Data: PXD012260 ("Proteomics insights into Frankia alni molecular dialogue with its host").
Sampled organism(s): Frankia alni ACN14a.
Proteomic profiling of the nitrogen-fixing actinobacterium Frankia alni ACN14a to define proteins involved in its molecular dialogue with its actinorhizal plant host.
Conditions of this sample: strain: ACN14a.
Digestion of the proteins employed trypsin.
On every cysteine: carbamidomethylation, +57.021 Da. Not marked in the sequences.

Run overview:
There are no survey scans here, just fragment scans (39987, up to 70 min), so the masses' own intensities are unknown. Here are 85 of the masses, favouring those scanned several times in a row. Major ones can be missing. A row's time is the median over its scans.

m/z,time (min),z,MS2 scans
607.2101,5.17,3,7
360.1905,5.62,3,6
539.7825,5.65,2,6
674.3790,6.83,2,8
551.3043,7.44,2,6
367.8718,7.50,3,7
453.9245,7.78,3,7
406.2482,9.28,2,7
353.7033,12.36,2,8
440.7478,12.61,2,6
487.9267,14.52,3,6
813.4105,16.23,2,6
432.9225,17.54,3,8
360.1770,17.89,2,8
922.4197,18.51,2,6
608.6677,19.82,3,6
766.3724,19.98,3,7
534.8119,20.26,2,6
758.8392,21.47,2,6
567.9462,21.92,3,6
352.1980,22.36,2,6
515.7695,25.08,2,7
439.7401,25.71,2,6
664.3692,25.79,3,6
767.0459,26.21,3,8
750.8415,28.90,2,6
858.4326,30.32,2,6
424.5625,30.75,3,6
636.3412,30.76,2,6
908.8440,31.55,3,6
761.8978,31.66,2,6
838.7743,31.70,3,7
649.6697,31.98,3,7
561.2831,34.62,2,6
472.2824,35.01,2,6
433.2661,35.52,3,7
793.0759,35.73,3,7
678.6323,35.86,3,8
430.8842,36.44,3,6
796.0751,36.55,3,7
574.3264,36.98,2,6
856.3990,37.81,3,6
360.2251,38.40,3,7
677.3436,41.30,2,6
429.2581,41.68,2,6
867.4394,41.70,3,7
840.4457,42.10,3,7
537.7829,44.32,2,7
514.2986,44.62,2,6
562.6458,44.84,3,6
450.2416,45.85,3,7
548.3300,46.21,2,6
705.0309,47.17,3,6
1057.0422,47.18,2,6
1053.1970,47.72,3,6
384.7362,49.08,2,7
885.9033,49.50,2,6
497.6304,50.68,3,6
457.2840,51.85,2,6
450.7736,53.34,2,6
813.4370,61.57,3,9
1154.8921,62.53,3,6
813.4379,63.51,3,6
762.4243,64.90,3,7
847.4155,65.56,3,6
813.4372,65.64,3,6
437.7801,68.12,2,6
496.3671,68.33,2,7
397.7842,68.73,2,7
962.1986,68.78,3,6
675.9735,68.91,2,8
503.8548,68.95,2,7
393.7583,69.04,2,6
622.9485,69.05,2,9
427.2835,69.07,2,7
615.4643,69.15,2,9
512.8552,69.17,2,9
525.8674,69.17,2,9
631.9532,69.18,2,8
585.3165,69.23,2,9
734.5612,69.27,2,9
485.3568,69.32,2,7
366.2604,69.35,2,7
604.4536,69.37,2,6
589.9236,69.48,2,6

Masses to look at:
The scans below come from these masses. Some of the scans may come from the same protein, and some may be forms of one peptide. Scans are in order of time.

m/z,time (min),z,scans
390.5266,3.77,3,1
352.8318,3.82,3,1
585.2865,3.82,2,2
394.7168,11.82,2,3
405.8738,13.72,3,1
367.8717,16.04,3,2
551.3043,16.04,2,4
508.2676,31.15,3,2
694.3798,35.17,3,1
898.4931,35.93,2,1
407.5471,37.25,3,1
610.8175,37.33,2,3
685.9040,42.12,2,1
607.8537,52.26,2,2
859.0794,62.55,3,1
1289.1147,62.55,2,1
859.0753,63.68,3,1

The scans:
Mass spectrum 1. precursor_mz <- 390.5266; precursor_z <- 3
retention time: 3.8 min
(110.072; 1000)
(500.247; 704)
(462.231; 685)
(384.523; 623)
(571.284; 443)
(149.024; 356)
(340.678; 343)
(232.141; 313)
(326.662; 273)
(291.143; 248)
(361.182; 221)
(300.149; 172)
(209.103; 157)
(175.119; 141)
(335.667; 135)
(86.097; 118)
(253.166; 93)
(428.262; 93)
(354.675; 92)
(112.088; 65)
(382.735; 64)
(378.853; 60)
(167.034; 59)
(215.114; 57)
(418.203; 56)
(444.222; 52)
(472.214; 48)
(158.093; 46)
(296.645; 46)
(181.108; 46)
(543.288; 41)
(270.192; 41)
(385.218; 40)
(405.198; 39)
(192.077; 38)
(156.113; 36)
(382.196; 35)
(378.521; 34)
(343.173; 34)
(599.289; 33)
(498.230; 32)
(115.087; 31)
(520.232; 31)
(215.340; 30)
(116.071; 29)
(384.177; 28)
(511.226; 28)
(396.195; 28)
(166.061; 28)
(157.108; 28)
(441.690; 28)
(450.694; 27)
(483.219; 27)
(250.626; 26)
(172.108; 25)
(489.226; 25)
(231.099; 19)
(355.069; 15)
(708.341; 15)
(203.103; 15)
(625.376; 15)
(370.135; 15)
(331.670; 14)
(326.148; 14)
Peak identities: y1 +R 175.119 | y2 +G 232.141 | y3 +E 361.182 | y4 +T 462.231 | y5 +H 599.289 | y5²⁺ 300.149 | y6²⁺ +A 335.667 | y8²⁺ +DD 450.694 | b2 +IR 270.192 | b3 +D 385.218 | b4 +D 500.247 | b4²⁺ 250.626 | b5 +A 571.284 | b6 +H 708.341 | b6²⁺ 354.675 | b7²⁺ +T 405.198 | b9²⁺ +EG 498.230 | y1-H2O 157.108 | y1-NH3 158.093 | y2-NH3 215.114 | y3-H2O 343.173 | y4-H2O 444.222 | y5-H2O²⁺ 291.143 | y6-H2O²⁺ 326.662 | y7-H2O²⁺ 384.177 | y8-H2O²⁺ 441.690 | y9-NH3²⁺ 520.232 | b2-NH3 253.166 | b4-NH3 483.219 | b7-H2O²⁺ 396.195 | b9-H2O²⁺ 489.226 | a5 543.288 | prec-H2O³⁺ 384.523 | internal AH-CO 181.108 | internal TE-CO 203.103 | internal AH 209.103 | internal TE 231.099 | imm. L/I 86.097 | imm. H 110.072 | imm. R-NH3 112.088
Top hit: IRDDAHTEGR
Chance of being right: 0.99
From: ATP synthase subunit b (atpF, Q0RDB0)

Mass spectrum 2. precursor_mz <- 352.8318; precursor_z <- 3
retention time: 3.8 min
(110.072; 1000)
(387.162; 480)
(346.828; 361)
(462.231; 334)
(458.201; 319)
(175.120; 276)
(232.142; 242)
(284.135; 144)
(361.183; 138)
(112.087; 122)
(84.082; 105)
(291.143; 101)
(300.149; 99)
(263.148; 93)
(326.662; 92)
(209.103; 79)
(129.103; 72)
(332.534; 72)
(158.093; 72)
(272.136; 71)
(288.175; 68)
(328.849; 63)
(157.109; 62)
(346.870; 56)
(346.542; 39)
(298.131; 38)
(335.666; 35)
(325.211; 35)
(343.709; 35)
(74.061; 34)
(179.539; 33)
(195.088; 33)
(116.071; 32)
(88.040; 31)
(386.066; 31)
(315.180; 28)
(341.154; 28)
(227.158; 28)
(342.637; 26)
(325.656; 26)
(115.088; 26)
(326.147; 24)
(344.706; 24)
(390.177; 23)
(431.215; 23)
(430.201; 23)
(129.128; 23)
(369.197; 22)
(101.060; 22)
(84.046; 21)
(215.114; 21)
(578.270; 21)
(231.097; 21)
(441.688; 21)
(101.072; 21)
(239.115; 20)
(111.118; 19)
Compared with scan 1, the neutral mass is about 113.08 Da lighter. The peaks in common include scan 1's y1, y2, y3, y4, y5²⁺ and y6²⁺. Moved by the same mass, divided by the ion's charge: that scan's b3 to 272.136 (b2 here), b4 to 387.162 (b3 here), b5 to 458.201 (b4 here), b6²⁺ to 298.131 (b5²⁺ here), b9²⁺ to 441.688 (b8²⁺ here).
Peak identities: y1 +R 175.120 | y2 +G 232.142 | y3 +E 361.183 | y4 +T 462.231 | y5²⁺ +H 300.149 | y6²⁺ +A 335.666 | b2 +RD 272.136 | b3 +D 387.162 | b4 +A 458.201 | b5²⁺ +H 298.131 | b8²⁺ +TEG 441.688 | y1-H2O 157.109 | y1-NH3 158.093 | y2-NH3 215.114 | y5-H2O²⁺ 291.143 | y6-H2O²⁺ 326.662 | prec-H2O³⁺ 346.828 | internal AH 209.103 | internal TE 231.097 | internal HT 239.115 | imm. T 74.061 | imm. E-H2O 84.046 | imm. D 88.040 | imm. H 110.072 | imm. R-NH3 112.087
Top hit: RDDAHTEGR
Chance of being right: 0.99
From: ATP synthase subunit b (atpF, Q0RDB0)

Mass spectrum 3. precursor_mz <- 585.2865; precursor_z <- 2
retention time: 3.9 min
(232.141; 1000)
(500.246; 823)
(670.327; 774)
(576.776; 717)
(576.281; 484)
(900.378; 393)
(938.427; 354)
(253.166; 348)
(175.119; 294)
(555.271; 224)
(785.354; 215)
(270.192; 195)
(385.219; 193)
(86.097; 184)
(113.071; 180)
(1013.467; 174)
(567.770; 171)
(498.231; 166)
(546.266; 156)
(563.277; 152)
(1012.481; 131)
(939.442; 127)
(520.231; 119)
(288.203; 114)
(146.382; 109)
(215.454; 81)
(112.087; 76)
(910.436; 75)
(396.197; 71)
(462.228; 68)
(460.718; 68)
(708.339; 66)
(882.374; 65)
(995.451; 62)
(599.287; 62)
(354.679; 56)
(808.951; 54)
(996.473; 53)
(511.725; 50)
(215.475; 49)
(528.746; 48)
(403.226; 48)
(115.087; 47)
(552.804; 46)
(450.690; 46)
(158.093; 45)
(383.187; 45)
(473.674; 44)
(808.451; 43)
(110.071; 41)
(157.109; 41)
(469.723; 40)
Same neutral mass as scan 1, in a different charge state and at about the same time. The peaks in common include scan 1's b6, b6²⁺, b9²⁺, y1, y2, y4, y5 and y8²⁺.
Peak identities: y1 +R 175.119 | y2 +G 232.141 | y4 +TE 462.228 | y5 +H 599.287 | y6 +A 670.327 | y7 +D 785.354 | y8 +D 900.378 | y8²⁺ 450.690 | y9²⁺ +R 528.746 | b2 +IR 270.192 | b3 +D 385.219 | b4 +D 500.246 | b6 +AH 708.339 | b6²⁺ 354.679 | b8 +TE 938.427 | b8²⁺ 469.723 | b9 +G 995.451 | b9²⁺ 498.231 | y1-H2O 157.109 | y1-NH3 158.093 | y8-H2O 882.374 | y9-NH3²⁺ 520.231 | b2-NH3 253.166 | b7-H2O²⁺ 396.197 | b8-H2O²⁺ 460.718 | a8 910.436 | prec-H2O²⁺ 576.281 | prec-NH3²⁺ 576.776 | imm. L/I 86.097 | imm. H 110.071 | imm. R-NH3 112.087
Top hit: IRDDAHTEGR
Chance of being right: 0.99
From: ATP synthase subunit b (atpF, Q0RDB0)

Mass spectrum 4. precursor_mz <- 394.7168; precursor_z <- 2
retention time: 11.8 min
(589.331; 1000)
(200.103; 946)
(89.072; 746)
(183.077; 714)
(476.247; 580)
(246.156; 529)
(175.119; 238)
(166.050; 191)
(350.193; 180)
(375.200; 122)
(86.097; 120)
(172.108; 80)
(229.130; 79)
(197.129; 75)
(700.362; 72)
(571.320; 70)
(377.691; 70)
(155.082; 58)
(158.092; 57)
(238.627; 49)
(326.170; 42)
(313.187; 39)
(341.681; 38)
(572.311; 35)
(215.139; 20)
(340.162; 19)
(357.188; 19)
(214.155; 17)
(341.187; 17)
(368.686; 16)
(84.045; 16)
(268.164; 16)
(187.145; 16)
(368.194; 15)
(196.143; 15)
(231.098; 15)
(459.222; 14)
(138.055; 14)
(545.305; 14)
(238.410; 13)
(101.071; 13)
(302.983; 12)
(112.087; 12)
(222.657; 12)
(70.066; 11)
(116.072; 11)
Peak identities: y1 +R 175.119 | y2 +A 246.156 | y3 +E 375.200 | y4 +T 476.247 | y4²⁺ 238.627 | y5 +L 589.331 | b2 +AQ 200.103 | b3 +L 313.187 | y1-NH3 158.092 | y2-NH3 229.130 | y3-H2O 357.188 | y4-NH3 459.222 | y5-H2O 571.320 | y6-NH3 700.362 | y6-H2O²⁺ 350.193 | b2-NH3 183.077 | a2 172.108 | internal LT-CO 187.145 | internal LT-H2O 197.129 | internal LT 215.139 | internal TE 231.098 | imm. E-H2O 84.045 | imm. L/I 86.097 | imm. Q 101.071 | imm. R-NH3 112.087
Top hit: AQLTEAR
Chance of being right: 0.99
From: ATP synthase subunit b (atpF, Q0RDB0)

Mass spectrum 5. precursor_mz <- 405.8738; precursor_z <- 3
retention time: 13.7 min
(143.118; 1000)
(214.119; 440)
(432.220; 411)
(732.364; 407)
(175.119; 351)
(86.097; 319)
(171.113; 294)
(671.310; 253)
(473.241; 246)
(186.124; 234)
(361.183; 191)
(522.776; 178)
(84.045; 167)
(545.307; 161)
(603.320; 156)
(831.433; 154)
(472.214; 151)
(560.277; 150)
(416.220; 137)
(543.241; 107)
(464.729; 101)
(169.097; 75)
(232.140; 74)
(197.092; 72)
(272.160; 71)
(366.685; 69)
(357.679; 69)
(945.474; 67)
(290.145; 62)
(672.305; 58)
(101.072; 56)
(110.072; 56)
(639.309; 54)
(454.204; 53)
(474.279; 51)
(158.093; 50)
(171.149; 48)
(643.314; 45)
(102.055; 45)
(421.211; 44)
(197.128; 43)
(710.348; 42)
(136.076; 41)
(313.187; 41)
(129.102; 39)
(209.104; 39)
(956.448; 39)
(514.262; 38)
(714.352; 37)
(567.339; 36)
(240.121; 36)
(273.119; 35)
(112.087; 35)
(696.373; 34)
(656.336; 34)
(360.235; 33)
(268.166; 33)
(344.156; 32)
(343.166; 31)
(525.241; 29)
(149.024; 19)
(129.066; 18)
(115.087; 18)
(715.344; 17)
Peak identities: y1 +R 175.119 | y2 +D 290.145 | y3 +A 361.183 | y4 +A 432.220 | y5 +L 545.307 | b4 472.214 | b6 +AQ 671.310 | y1-NH3 158.093 | y2-NH3 273.119 | y3-NH3 344.156 | y6-NH3 656.336 | y8-H2O²⁺ 421.211 | b4-H2O 454.204 | b5-H2O 525.241 | a1 102.055 | a6 643.314 | internal AQL 313.187 | imm. E-H2O 84.045 | imm. L/I 86.097 | imm. Q 101.072 | imm. R-NH3 112.087
Top hit: ERADAQLAADR
Chance of being right: 0.99
From: ATP synthase subunit b (atpF, Q0RDB0)

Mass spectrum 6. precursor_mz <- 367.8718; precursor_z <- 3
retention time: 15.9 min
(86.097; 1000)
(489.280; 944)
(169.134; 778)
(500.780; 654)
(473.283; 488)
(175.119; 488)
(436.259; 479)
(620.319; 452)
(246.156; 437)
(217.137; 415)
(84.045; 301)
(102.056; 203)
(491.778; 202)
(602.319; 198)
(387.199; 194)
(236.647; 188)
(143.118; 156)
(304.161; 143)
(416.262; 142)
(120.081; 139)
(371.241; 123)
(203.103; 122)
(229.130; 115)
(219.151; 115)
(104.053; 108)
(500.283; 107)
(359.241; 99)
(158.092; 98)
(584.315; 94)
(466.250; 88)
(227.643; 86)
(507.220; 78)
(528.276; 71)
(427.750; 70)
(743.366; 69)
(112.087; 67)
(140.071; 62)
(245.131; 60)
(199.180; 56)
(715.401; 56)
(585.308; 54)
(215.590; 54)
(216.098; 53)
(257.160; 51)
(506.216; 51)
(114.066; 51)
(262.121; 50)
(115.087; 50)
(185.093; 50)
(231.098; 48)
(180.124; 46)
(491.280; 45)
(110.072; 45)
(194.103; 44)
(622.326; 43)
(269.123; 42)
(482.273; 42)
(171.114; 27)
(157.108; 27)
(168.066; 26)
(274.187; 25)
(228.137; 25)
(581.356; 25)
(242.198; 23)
Peak identities: y1 +R 175.119 | y2 +A 246.156 | y3 +I 359.241 | y3²⁺ 180.124 | y4 +G 416.262 | y5 +G 473.283 | y8²⁺ +RIE 436.259 | y9²⁺ +E 500.780 | b2 +TE 231.098 | b3 +R 387.199 | b3²⁺ 194.103 | b4 +I 500.283 | b7 +EGG 743.366 | y1-H2O 157.108 | y1-NH3 158.092 | y2-NH3 229.130 | y6-H2O 584.315 | y8-NH3²⁺ 427.750 | y9-H2O²⁺ 491.778 | b4-H2O 482.273 | a2 203.103 | internal GI-CO 143.118 | internal GI 171.114 | internal GGI 228.137 | internal ERIE 528.276 | imm. E-H2O 84.045 | imm. L/I 86.097 | imm. E 102.056 | imm. R-NH3 112.087
Top hit: TERIEGGIAR
Chance of being right: 0.99
From: ATP synthase subunit b (atpF, Q0RDB0)

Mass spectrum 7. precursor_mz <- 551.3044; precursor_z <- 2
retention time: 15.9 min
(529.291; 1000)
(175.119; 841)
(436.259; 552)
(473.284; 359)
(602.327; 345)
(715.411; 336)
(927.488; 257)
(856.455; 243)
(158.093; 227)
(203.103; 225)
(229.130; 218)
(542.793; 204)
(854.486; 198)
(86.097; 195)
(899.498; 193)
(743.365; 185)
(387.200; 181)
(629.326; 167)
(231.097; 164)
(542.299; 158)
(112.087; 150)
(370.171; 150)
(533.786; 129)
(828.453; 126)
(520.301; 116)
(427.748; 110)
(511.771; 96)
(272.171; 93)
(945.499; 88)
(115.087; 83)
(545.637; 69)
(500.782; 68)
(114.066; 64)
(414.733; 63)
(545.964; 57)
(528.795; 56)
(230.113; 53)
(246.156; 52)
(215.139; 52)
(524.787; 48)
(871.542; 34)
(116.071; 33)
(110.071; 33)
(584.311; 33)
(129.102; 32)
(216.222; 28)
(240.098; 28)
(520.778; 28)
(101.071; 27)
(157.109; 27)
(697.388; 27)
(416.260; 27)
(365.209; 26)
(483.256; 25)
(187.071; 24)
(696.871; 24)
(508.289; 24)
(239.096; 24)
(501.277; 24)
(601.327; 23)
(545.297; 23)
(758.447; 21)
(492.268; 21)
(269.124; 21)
The same neutral mass as scan 6, at another charge and at about the same time. The peaks in common include scan 6's b3, b7, y1, y2, y4, y5, y8²⁺ and y9²⁺.
Peak identities: y1 +R 175.119 | y2 +A 246.156 | y4 +GI 416.260 | y5 +G 473.284 | y6 +E 602.327 | y7 +I 715.411 | y8²⁺ +R 436.259 | y9²⁺ +E 500.782 | b2 +TE 231.097 | b3 +R 387.200 | b5 +IE 629.326 | b7 +GG 743.365 | b8 +I 856.455 | b9 +A 927.488 | y1-H2O 157.109 | y1-NH3 158.093 | y2-NH3 229.130 | y6-H2O 584.311 | y8-NH3 854.486 | y8-NH3²⁺ 427.748 | y9-NH3²⁺ 492.268 | b3-NH3 370.171 | b4-NH3 483.256 | a2 203.103 | a5 601.327 | a8 828.453 | a9 899.498 | prec-H2O²⁺ 542.299 | prec-NH3²⁺ 542.793 | internal EG 187.071 | imm. L/I 86.097 | imm. R-NH3 112.087
Top hit: TERIEGGIAR
Chance of being right: 0.99
From: ATP synthase subunit b (atpF, Q0RDB0)

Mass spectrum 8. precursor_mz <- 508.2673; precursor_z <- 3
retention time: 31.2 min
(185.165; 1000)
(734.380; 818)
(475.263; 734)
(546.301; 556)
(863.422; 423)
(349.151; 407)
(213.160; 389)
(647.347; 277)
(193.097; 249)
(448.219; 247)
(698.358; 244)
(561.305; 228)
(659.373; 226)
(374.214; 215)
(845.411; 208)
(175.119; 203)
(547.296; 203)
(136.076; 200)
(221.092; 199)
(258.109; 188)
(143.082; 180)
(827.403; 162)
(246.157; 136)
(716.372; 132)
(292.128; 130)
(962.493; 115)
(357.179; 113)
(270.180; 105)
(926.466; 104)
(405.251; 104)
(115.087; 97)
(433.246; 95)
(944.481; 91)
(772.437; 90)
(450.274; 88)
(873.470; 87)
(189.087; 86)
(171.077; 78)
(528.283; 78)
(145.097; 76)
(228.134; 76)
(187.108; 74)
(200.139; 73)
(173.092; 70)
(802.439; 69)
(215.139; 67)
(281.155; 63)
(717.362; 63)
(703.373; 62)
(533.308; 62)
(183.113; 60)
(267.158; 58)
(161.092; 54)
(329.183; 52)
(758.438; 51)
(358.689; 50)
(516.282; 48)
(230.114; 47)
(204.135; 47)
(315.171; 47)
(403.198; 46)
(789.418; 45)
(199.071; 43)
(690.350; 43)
Peak identities: y1 +R 175.119 | y2 +A 246.157 | y3 +Q 374.214 | y4 +T 475.263 | y5 +A 546.301 | y6 +T 647.347 | y7 +S 734.380 | y8 +E 863.422 | y9 +V 962.493 | b2 +IV 213.160 | b3 +G 270.180 | b4 +Y 433.246 | b5 +Q 561.305 | b7 +VE 789.418 | y6-H2O²⁺ 315.171 | y7-H2O 716.372 | y7-H2O²⁺ 358.689 | y8-H2O 845.411 | y9-H2O 944.481 | a2 185.165 | a4 405.251 | a5 533.308 | internal TA-CO 145.097 | internal ST-CO 161.092 | internal ST-H2O 171.077 | internal TA 173.092 | internal ST 189.087 | internal GY-CO 193.097 | internal QV-CO 200.139 | internal GY 221.092 | internal QV 228.134 | internal TQ 230.114 | internal YQ 292.128 | internal GYQ 349.151 | internal QVE 357.179 | internal VGYQ 448.219 | imm. Y 136.076
Top hit: IVGYQVESTATQAR
Chance of being right: 0.99
From: ATP synthase subunit b (atpF, Q0RDB0)

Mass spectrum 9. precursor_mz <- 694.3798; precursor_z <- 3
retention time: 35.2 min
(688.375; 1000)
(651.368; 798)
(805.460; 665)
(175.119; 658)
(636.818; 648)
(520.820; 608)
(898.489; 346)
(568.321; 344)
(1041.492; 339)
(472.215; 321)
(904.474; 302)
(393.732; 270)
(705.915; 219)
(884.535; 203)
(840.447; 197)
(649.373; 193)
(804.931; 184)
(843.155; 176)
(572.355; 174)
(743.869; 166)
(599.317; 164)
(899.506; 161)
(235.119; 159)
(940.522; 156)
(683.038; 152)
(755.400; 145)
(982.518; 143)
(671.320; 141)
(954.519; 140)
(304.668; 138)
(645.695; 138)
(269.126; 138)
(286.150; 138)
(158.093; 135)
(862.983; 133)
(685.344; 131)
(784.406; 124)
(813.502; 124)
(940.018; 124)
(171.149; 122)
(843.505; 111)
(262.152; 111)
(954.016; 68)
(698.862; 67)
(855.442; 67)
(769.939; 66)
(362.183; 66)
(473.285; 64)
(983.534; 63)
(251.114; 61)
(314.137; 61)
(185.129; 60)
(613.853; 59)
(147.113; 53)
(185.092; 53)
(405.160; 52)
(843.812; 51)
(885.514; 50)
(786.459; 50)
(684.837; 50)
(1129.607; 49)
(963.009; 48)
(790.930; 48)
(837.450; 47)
Against scan 5, this peptide measures about 865.52 Da heavier. Recurring here: scan 5's b4, b6 and y1.
Peak identities: y1 +R 175.119 | y4 +AQV 473.285 | y5 +V 572.355 | y7 +QI 813.502 | y8 +A 884.535 | y9²⁺ +R 520.820 | y11²⁺ +AD 613.853 | y12²⁺ +A 649.373 | y13²⁺ +L 705.915 | y14²⁺ +Q 769.939 | y15²⁺ +A 805.460 | y16²⁺ +D 862.983 | y17²⁺ +A 898.489 | y18³⁺ +R 651.368 | b2 +ER 286.150 | b4 +AD 472.215 | b6 +AQ 671.320 | b7 +L 784.406 | b8 +A 855.442 | b10 +AD 1041.492 | b13²⁺ +RAQ 698.862 | b14²⁺ +I 755.400 | b15²⁺ +V 804.931 | b16²⁺ +A 840.447 | b17²⁺ +Q 904.474 | b18²⁺ +V 954.016 | y1-NH3 158.093 | b2-NH3 269.126 | prec-H2O³⁺ 688.375 | internal LA 185.129 | b18²⁺+i 954.519
Top hit: ERADAQLAADRAQIVAQVR
Chance of being right: 0.99
From: ATP synthase subunit b (atpF, Q0RDB0)

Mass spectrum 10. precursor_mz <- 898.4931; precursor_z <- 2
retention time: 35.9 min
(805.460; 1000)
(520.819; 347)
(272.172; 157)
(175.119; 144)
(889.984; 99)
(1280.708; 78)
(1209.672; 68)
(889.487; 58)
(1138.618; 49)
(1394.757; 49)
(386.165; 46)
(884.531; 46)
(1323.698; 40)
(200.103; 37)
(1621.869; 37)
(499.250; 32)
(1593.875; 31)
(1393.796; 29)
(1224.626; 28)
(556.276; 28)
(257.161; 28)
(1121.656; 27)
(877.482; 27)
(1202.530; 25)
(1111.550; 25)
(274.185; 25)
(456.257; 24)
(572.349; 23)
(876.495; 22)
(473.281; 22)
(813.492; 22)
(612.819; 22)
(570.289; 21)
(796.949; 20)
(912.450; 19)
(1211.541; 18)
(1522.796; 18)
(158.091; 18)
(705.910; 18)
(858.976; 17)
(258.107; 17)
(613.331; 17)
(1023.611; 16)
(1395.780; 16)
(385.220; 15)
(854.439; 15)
Compared with scan 9, the neutral mass is about 285.15 Da lighter. Shared peaks include that scan's y1, y4, y5, y7, y8, y9²⁺, y13²⁺ and y15²⁺. Shifted by that mass, divided by the ion's charge: scan 9's b6 to 386.165 (b4 here), b7 to 499.250 (b5 here), b8 to 570.289 (b6 here), b13²⁺ to 556.276 (b11²⁺ here), b14²⁺ to 612.819 (b12²⁺ here).
Peak identities: y1 +R 175.119 | y2 +V 274.185 | y4 +AQ 473.281 | y5 +V 572.349 | y7 +QI 813.492 | y8 +A 884.531 | y9²⁺ +R 520.819 | y13²⁺ 705.910 | y15²⁺ +AQ 805.460 | b3 +ADA 258.107 | b4 +Q 386.165 | b5 +L 499.250 | b6 +A 570.289 | b9 +ADR 912.450 | b11 +AQ 1111.550 | b11²⁺ 556.276 | b12 +I 1224.626 | b12²⁺ 612.819 | b13 +V 1323.698 | b15 +AQ 1522.796 | b16 +V 1621.869 | y1-NH3 158.091 | y2-NH3 257.161 | y3-NH3 385.220 | y4-NH3 456.257 | y9-NH3 1023.611 | y10-NH3 1138.618 | y11-NH3 1209.672 | y12-NH3 1280.708 | y13-NH3 1393.796 | y15-NH3²⁺ 796.949 | a16 1593.875 | prec-H2O²⁺ 889.487 | prec-NH3²⁺ 889.984 | internal AQ 200.103
Top hit: ADAQLAADRAQIVAQVR
Chance of being right: 0.99
From: ATP synthase subunit b (atpF, Q0RDB0)

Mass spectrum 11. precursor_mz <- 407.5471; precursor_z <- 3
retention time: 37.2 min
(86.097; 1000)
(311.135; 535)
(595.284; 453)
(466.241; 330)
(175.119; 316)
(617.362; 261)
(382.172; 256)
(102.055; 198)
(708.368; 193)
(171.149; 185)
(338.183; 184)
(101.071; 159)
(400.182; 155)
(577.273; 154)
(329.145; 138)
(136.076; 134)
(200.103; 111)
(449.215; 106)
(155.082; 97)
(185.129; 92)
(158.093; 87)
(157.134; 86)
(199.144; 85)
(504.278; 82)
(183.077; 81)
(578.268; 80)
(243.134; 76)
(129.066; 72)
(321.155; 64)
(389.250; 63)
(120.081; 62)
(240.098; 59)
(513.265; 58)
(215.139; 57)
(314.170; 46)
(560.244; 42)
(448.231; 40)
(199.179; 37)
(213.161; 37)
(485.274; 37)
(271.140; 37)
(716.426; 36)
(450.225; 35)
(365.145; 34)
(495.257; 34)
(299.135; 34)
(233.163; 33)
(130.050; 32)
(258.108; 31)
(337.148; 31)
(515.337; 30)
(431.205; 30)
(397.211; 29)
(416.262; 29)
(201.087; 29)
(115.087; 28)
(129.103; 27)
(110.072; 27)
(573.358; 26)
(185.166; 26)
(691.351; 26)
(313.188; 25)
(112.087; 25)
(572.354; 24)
Peak identities: y1 +R 175.119 | y2 +Y 338.183 | y3 +Q 466.241 | y4 +E 595.284 | y5 +L 708.368 | b2 +EA 201.087 | b3 +Q 329.145 | b4 +A 400.182 | b5 +L 513.265 | y1-NH3 158.093 | y2-NH3 321.155 | y3-H2O 448.231 | y3-NH3 449.215 | y4-H2O 577.273 | b2-H2O 183.077 | b3-H2O 311.135 | b4-H2O 382.172 | b5-H2O 495.257 | a1 102.055 | a5 485.274 | internal AL-CO 157.134 | internal AL 185.129 | internal AQ 200.103 | internal LE-CO 215.139 | internal EQ-H2O 240.098 | internal LE 243.134 | internal EQ 258.108 | internal AQA 271.140 | internal QAL 313.188 | imm. L/I 86.097 | imm. Q 101.071 | imm. R-NH3 112.087 | imm. Y 136.076
Top hit: EAQALLEQYR
Chance of being right: 0.99
From: ATP synthase subunit b (atpF, Q0RDB0)

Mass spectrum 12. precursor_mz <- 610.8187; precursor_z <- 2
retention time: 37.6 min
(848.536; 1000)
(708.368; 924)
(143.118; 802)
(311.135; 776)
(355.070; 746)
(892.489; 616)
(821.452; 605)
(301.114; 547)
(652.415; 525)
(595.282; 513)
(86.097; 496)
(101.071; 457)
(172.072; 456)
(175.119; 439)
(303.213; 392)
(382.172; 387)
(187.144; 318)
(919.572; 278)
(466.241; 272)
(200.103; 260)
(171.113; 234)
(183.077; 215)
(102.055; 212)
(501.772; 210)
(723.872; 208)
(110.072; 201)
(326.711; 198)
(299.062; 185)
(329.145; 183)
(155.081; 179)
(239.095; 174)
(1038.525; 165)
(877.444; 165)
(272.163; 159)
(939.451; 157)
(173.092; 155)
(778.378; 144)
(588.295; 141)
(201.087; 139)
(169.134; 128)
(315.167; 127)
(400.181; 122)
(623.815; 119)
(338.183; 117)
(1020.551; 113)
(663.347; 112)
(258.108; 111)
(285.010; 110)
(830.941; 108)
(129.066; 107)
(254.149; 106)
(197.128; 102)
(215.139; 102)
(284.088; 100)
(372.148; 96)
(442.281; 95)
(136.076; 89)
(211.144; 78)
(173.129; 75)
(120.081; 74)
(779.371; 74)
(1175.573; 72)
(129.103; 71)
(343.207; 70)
Same neutral mass as scan 11, at another charge and at about the same time. Shared peaks include that scan's b2, b3, b4, y1, y2, y3, y4 and y5.
Peak identities: y1 +R 175.119 | y2 +Y 338.183 | y3 +Q 466.241 | y4 +E 595.282 | y5 +L 708.368 | y6 +L 821.452 | y7 +A 892.489 | y8 +Q 1020.551 | b2 +EA 201.087 | b3 +Q 329.145 | b4 +A 400.181 | y8-H2O²⁺ 501.772 | b2-H2O 183.077 | b3-H2O 311.135 | b4-H2O 382.172 | a1 102.055 | a2 173.092 | imm. L/I 86.097 | imm. Q 101.071 | imm. Y 136.076
Top hit: EAQALLEQYR
Chance of being right: 0.99
From: ATP synthase subunit b (atpF, Q0RDB0)
Probably co-isolated: NGEAPVPIVAPR (2+), giving b2 172.072 | b3 301.114 | y3 343.207 | y4 442.281 | y6 652.415 | y8 848.536 | y9 919.572

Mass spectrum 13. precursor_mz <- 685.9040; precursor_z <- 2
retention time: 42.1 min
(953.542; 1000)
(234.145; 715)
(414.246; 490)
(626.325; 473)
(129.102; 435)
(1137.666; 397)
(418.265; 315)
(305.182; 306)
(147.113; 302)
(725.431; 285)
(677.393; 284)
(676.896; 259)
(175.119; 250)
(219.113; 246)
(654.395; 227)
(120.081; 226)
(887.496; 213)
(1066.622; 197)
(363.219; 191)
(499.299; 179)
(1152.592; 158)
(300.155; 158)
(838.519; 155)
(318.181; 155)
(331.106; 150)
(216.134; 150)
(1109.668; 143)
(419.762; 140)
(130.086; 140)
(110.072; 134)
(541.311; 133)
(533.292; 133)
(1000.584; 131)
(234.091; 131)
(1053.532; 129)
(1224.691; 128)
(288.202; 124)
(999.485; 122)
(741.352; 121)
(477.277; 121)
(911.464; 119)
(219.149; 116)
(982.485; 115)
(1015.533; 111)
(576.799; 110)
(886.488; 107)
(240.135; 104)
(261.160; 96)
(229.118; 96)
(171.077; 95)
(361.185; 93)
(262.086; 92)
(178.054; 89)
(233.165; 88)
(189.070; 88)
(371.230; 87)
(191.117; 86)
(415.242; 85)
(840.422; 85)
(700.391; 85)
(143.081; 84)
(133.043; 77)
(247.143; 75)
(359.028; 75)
Peak identities: y1 +K 147.113 | y2 +S 234.145 | y3 +A 305.182 | y4 +L 418.265 | y5 +D 533.292 | b5 541.311 | b6 +I 654.395 | b7 +A 725.431 | b7²⁺ 363.219 | b8 +I 838.519 | b8²⁺ 419.762 | b9 +D 953.542 | b9²⁺ 477.277 | b10 +L 1066.622 | b11 +A 1137.666 | b12 +S 1224.691 | y1-H2O 129.102 | y1-NH3 130.086 | y2-H2O 216.134 | y7-NH3 700.391 | a11 1109.668 | prec-H2O²⁺ 676.896 | prec-NH3²⁺ 677.393 | internal EV 229.118 | internal AID 300.155
Top hit: REVGVIAIDLASK
Chance of being right: 0.99
From: ATP synthase subunit b (atpF, Q0RDB0)

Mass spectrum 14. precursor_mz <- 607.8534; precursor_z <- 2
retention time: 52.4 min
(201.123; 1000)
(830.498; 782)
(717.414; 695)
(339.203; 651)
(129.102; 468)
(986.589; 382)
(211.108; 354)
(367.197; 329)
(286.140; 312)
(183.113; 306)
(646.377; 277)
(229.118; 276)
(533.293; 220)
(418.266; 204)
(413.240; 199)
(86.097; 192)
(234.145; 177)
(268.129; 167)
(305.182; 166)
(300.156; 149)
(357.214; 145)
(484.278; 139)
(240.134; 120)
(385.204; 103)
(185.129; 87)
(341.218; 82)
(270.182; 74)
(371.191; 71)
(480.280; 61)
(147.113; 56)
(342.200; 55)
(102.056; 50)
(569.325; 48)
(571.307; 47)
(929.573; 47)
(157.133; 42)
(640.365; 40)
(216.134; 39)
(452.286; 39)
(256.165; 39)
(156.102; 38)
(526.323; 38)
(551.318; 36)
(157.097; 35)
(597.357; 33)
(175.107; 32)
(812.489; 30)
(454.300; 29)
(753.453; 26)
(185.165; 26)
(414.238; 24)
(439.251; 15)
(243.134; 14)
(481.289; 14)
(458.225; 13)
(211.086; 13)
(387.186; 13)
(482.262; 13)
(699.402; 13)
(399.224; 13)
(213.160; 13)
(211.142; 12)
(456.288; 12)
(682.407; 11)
Compared with scan 13, the neutral mass is about 156.10 Da lighter. Shared peaks include that scan's y1, y2, y3, y4 and y5. Moved by the same mass: that scan's b5 to 385.204 (b4 here), b7 to 569.325 (b6 here), b8 to 682.407 (b7 here).
Peak identities: y1 +K 147.113 | y2 +S 234.145 | y3 +A 305.182 | y4 +L 418.266 | y5 +D 533.293 | y6 +I 646.377 | y7 +A 717.414 | y8 +I 830.498 | y9 +V 929.573 | y10 +G 986.589 | b2 +EV 229.118 | b3 +G 286.140 | b4 +V 385.204 | b6 +IA 569.325 | b7 +I 682.407 | y1-H2O 129.102 | y2-H2O 216.134 | y7-H2O 699.402 | y8-H2O 812.489 | b2-H2O 211.108 | b3-H2O 268.129 | b4-H2O 367.197 | b5-H2O 480.280 | b6-H2O 551.318 | a1 102.056 | a2 201.123 | a4 357.214 | internal VG 157.097 | internal IA-CO 157.133 | internal IA 185.129 | internal VI-CO 185.165 | internal VI 213.160 | internal VGV 256.165 | internal GVI 270.182 | internal AID 300.156 | internal GVIA 341.218 | internal IDL 342.200 | internal DLAS 387.186 | internal IAID 413.240 | imm. L/I 86.097
Top hit: EVGVIAIDLASK
Chance of being right: 0.99
From: ATP synthase subunit b (atpF, Q0RDB0)

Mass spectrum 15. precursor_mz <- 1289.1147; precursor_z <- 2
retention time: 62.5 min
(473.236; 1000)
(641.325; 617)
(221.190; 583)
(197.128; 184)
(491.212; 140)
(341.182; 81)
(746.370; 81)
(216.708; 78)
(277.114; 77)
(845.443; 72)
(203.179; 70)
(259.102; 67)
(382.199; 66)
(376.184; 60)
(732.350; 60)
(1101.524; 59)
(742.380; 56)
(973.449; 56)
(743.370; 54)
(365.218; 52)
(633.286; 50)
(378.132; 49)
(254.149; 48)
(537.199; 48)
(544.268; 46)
Peak identities: y4 277.114 | y5 +V 376.184 | y6 +P 473.236 | y7 +A 544.268 | y8 +P 641.325 | y9 +T 742.380 | y12 +GSS 973.449 | y14 +GA 1101.524 | b8 845.443 | y4-H2O 259.102 | internal PV 197.128 | internal PVG 254.149 | internal PVGS 341.182 | internal PAPV 365.218 | internal DDF 378.132 | internal DDFI 491.212
Top hit: LVDDFIAALDNSAEGAGSSTPAPVGSGG selected as M+2
Chance of being right: 0.85
From: ATP synthase subunit b (atpF, Q0RDB0)

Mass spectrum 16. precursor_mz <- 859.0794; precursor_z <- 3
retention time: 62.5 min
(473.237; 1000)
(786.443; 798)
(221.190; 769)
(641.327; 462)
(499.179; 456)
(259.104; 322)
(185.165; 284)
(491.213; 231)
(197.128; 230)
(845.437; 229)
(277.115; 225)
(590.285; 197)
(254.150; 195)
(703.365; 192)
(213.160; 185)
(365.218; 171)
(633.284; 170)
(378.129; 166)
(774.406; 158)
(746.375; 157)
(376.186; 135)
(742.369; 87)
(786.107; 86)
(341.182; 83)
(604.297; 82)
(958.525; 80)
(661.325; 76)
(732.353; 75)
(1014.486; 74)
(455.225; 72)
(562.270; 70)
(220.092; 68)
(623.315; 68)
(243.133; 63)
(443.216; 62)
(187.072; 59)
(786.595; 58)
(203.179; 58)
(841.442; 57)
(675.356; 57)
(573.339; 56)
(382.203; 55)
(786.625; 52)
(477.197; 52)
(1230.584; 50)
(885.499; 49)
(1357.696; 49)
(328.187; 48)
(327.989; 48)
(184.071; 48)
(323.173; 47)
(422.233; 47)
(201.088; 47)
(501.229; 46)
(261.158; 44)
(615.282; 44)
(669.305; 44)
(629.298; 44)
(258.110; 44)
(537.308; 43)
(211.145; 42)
Peak identities: y3 +SGG 220.092 | y4 +G 277.115 | y5 +V 376.186 | y6 +P 473.237 | y8 +PA 641.327 | y9 +T 742.369 | b2 +LV 213.160 | b3 +D 328.187 | b4 +D 443.216 | b5 +F 590.285 | b6 +I 703.365 | b7 +A 774.406 | b8 +A 845.437 | b9 +L 958.525 | y4-H2O 259.104 | y6-H2O 455.225 | y8-H2O 623.315 | a2 185.165 | internal EG 187.072 | internal PV 197.128 | internal AE 201.088 | internal PVG 254.150 | internal AEG 258.110 | internal PVGS 341.182 | internal PAPV 365.218 | internal DDF 378.129 | internal VDDF 477.197 | internal DDFI 491.213
Top hit: LVDDFIAALDNSAEGAGSSTPAPVGSGG
Chance of being right: 0.99
From: ATP synthase subunit b (atpF, Q0RDB0)

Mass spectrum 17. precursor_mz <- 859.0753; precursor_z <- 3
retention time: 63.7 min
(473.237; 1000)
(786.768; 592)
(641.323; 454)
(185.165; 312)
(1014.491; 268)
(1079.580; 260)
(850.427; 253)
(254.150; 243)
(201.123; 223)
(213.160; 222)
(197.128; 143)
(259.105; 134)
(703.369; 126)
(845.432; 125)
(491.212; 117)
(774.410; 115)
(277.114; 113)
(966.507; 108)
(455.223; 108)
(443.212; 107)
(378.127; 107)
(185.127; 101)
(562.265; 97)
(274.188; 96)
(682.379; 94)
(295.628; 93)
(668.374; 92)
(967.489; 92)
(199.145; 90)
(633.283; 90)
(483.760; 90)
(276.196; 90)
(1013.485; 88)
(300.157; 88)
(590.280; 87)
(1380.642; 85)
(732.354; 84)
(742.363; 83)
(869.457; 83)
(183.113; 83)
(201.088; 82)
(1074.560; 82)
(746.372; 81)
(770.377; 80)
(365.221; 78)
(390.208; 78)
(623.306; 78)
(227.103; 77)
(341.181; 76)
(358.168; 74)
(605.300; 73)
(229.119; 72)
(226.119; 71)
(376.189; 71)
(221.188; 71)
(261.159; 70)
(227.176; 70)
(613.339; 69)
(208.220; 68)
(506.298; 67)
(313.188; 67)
The same precursor as scan 16. Recurring here: scan 16's b6, b7, b8, y4, y5, y6, y8 and y9.
Peak identities: y4 277.114 | y5 +V 376.189 | y6 +P 473.237 | y8 +PA 641.323 | y9 +T 742.363 | b2 +LV 213.160 | b4 +DD 443.212 | b5 +F 590.280 | b6 +I 703.369 | b7 +A 774.410 | b8 +A 845.432 | y4-H2O 259.105 | y5-H2O 358.168 | y6-H2O 455.223 | y8-H2O 623.306 | a2 185.165 | internal PVG 254.150 | internal ALD 300.157 | internal PVGS 341.181 | internal PAPV 365.221 | internal DDF 378.127 | internal DDFI 491.212
Top hit: LVDDFIAALDNSAEGAGSSTPAPVGSGG
Chance of being right: 0.90
From: ATP synthase subunit b (atpF, Q0RDB0)

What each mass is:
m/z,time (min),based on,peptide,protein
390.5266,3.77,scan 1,IRDDAHTEGR,atpF
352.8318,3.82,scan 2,RDDAHTEGR,atpF
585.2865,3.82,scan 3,IRDDAHTEGR,atpF
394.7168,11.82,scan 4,AQLTEAR,atpF
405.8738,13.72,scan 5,ERADAQLAADR,atpF
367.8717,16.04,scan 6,TERIEGGIAR,atpF
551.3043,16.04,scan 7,TERIEGGIAR,atpF
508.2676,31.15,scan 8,IVGYQVESTATQAR,atpF
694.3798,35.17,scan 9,ERADAQLAADRAQIVAQVR,atpF
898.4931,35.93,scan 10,ADAQLAADRAQIVAQVR,atpF
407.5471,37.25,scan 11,EAQALLEQYR,atpF
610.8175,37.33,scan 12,EAQALLEQYR,atpF
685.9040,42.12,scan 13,REVGVIAIDLASK,atpF
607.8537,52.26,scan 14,EVGVIAIDLASK,atpF
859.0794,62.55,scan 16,LVDDFIAALDNSAEGAGSSTPAPVGSGG,atpF
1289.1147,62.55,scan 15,LVDDFIAALDNSAEGAGSSTPAPVGSGG selected as M+2,atpF
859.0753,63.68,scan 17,LVDDFIAALDNSAEGAGSSTPAPVGSGG,atpF

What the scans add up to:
- Scans 1, 2, 3, 4, 5, 6, 7, 8, 9, 10, 11, 12, 13, 14, 15, 16 and 17: 12 peptides of ATP synthase subunit b (atpF, Q0RDB0). These scans cover residues 59-68, 75-91, 97-106 and 125-198 of its 198 residues.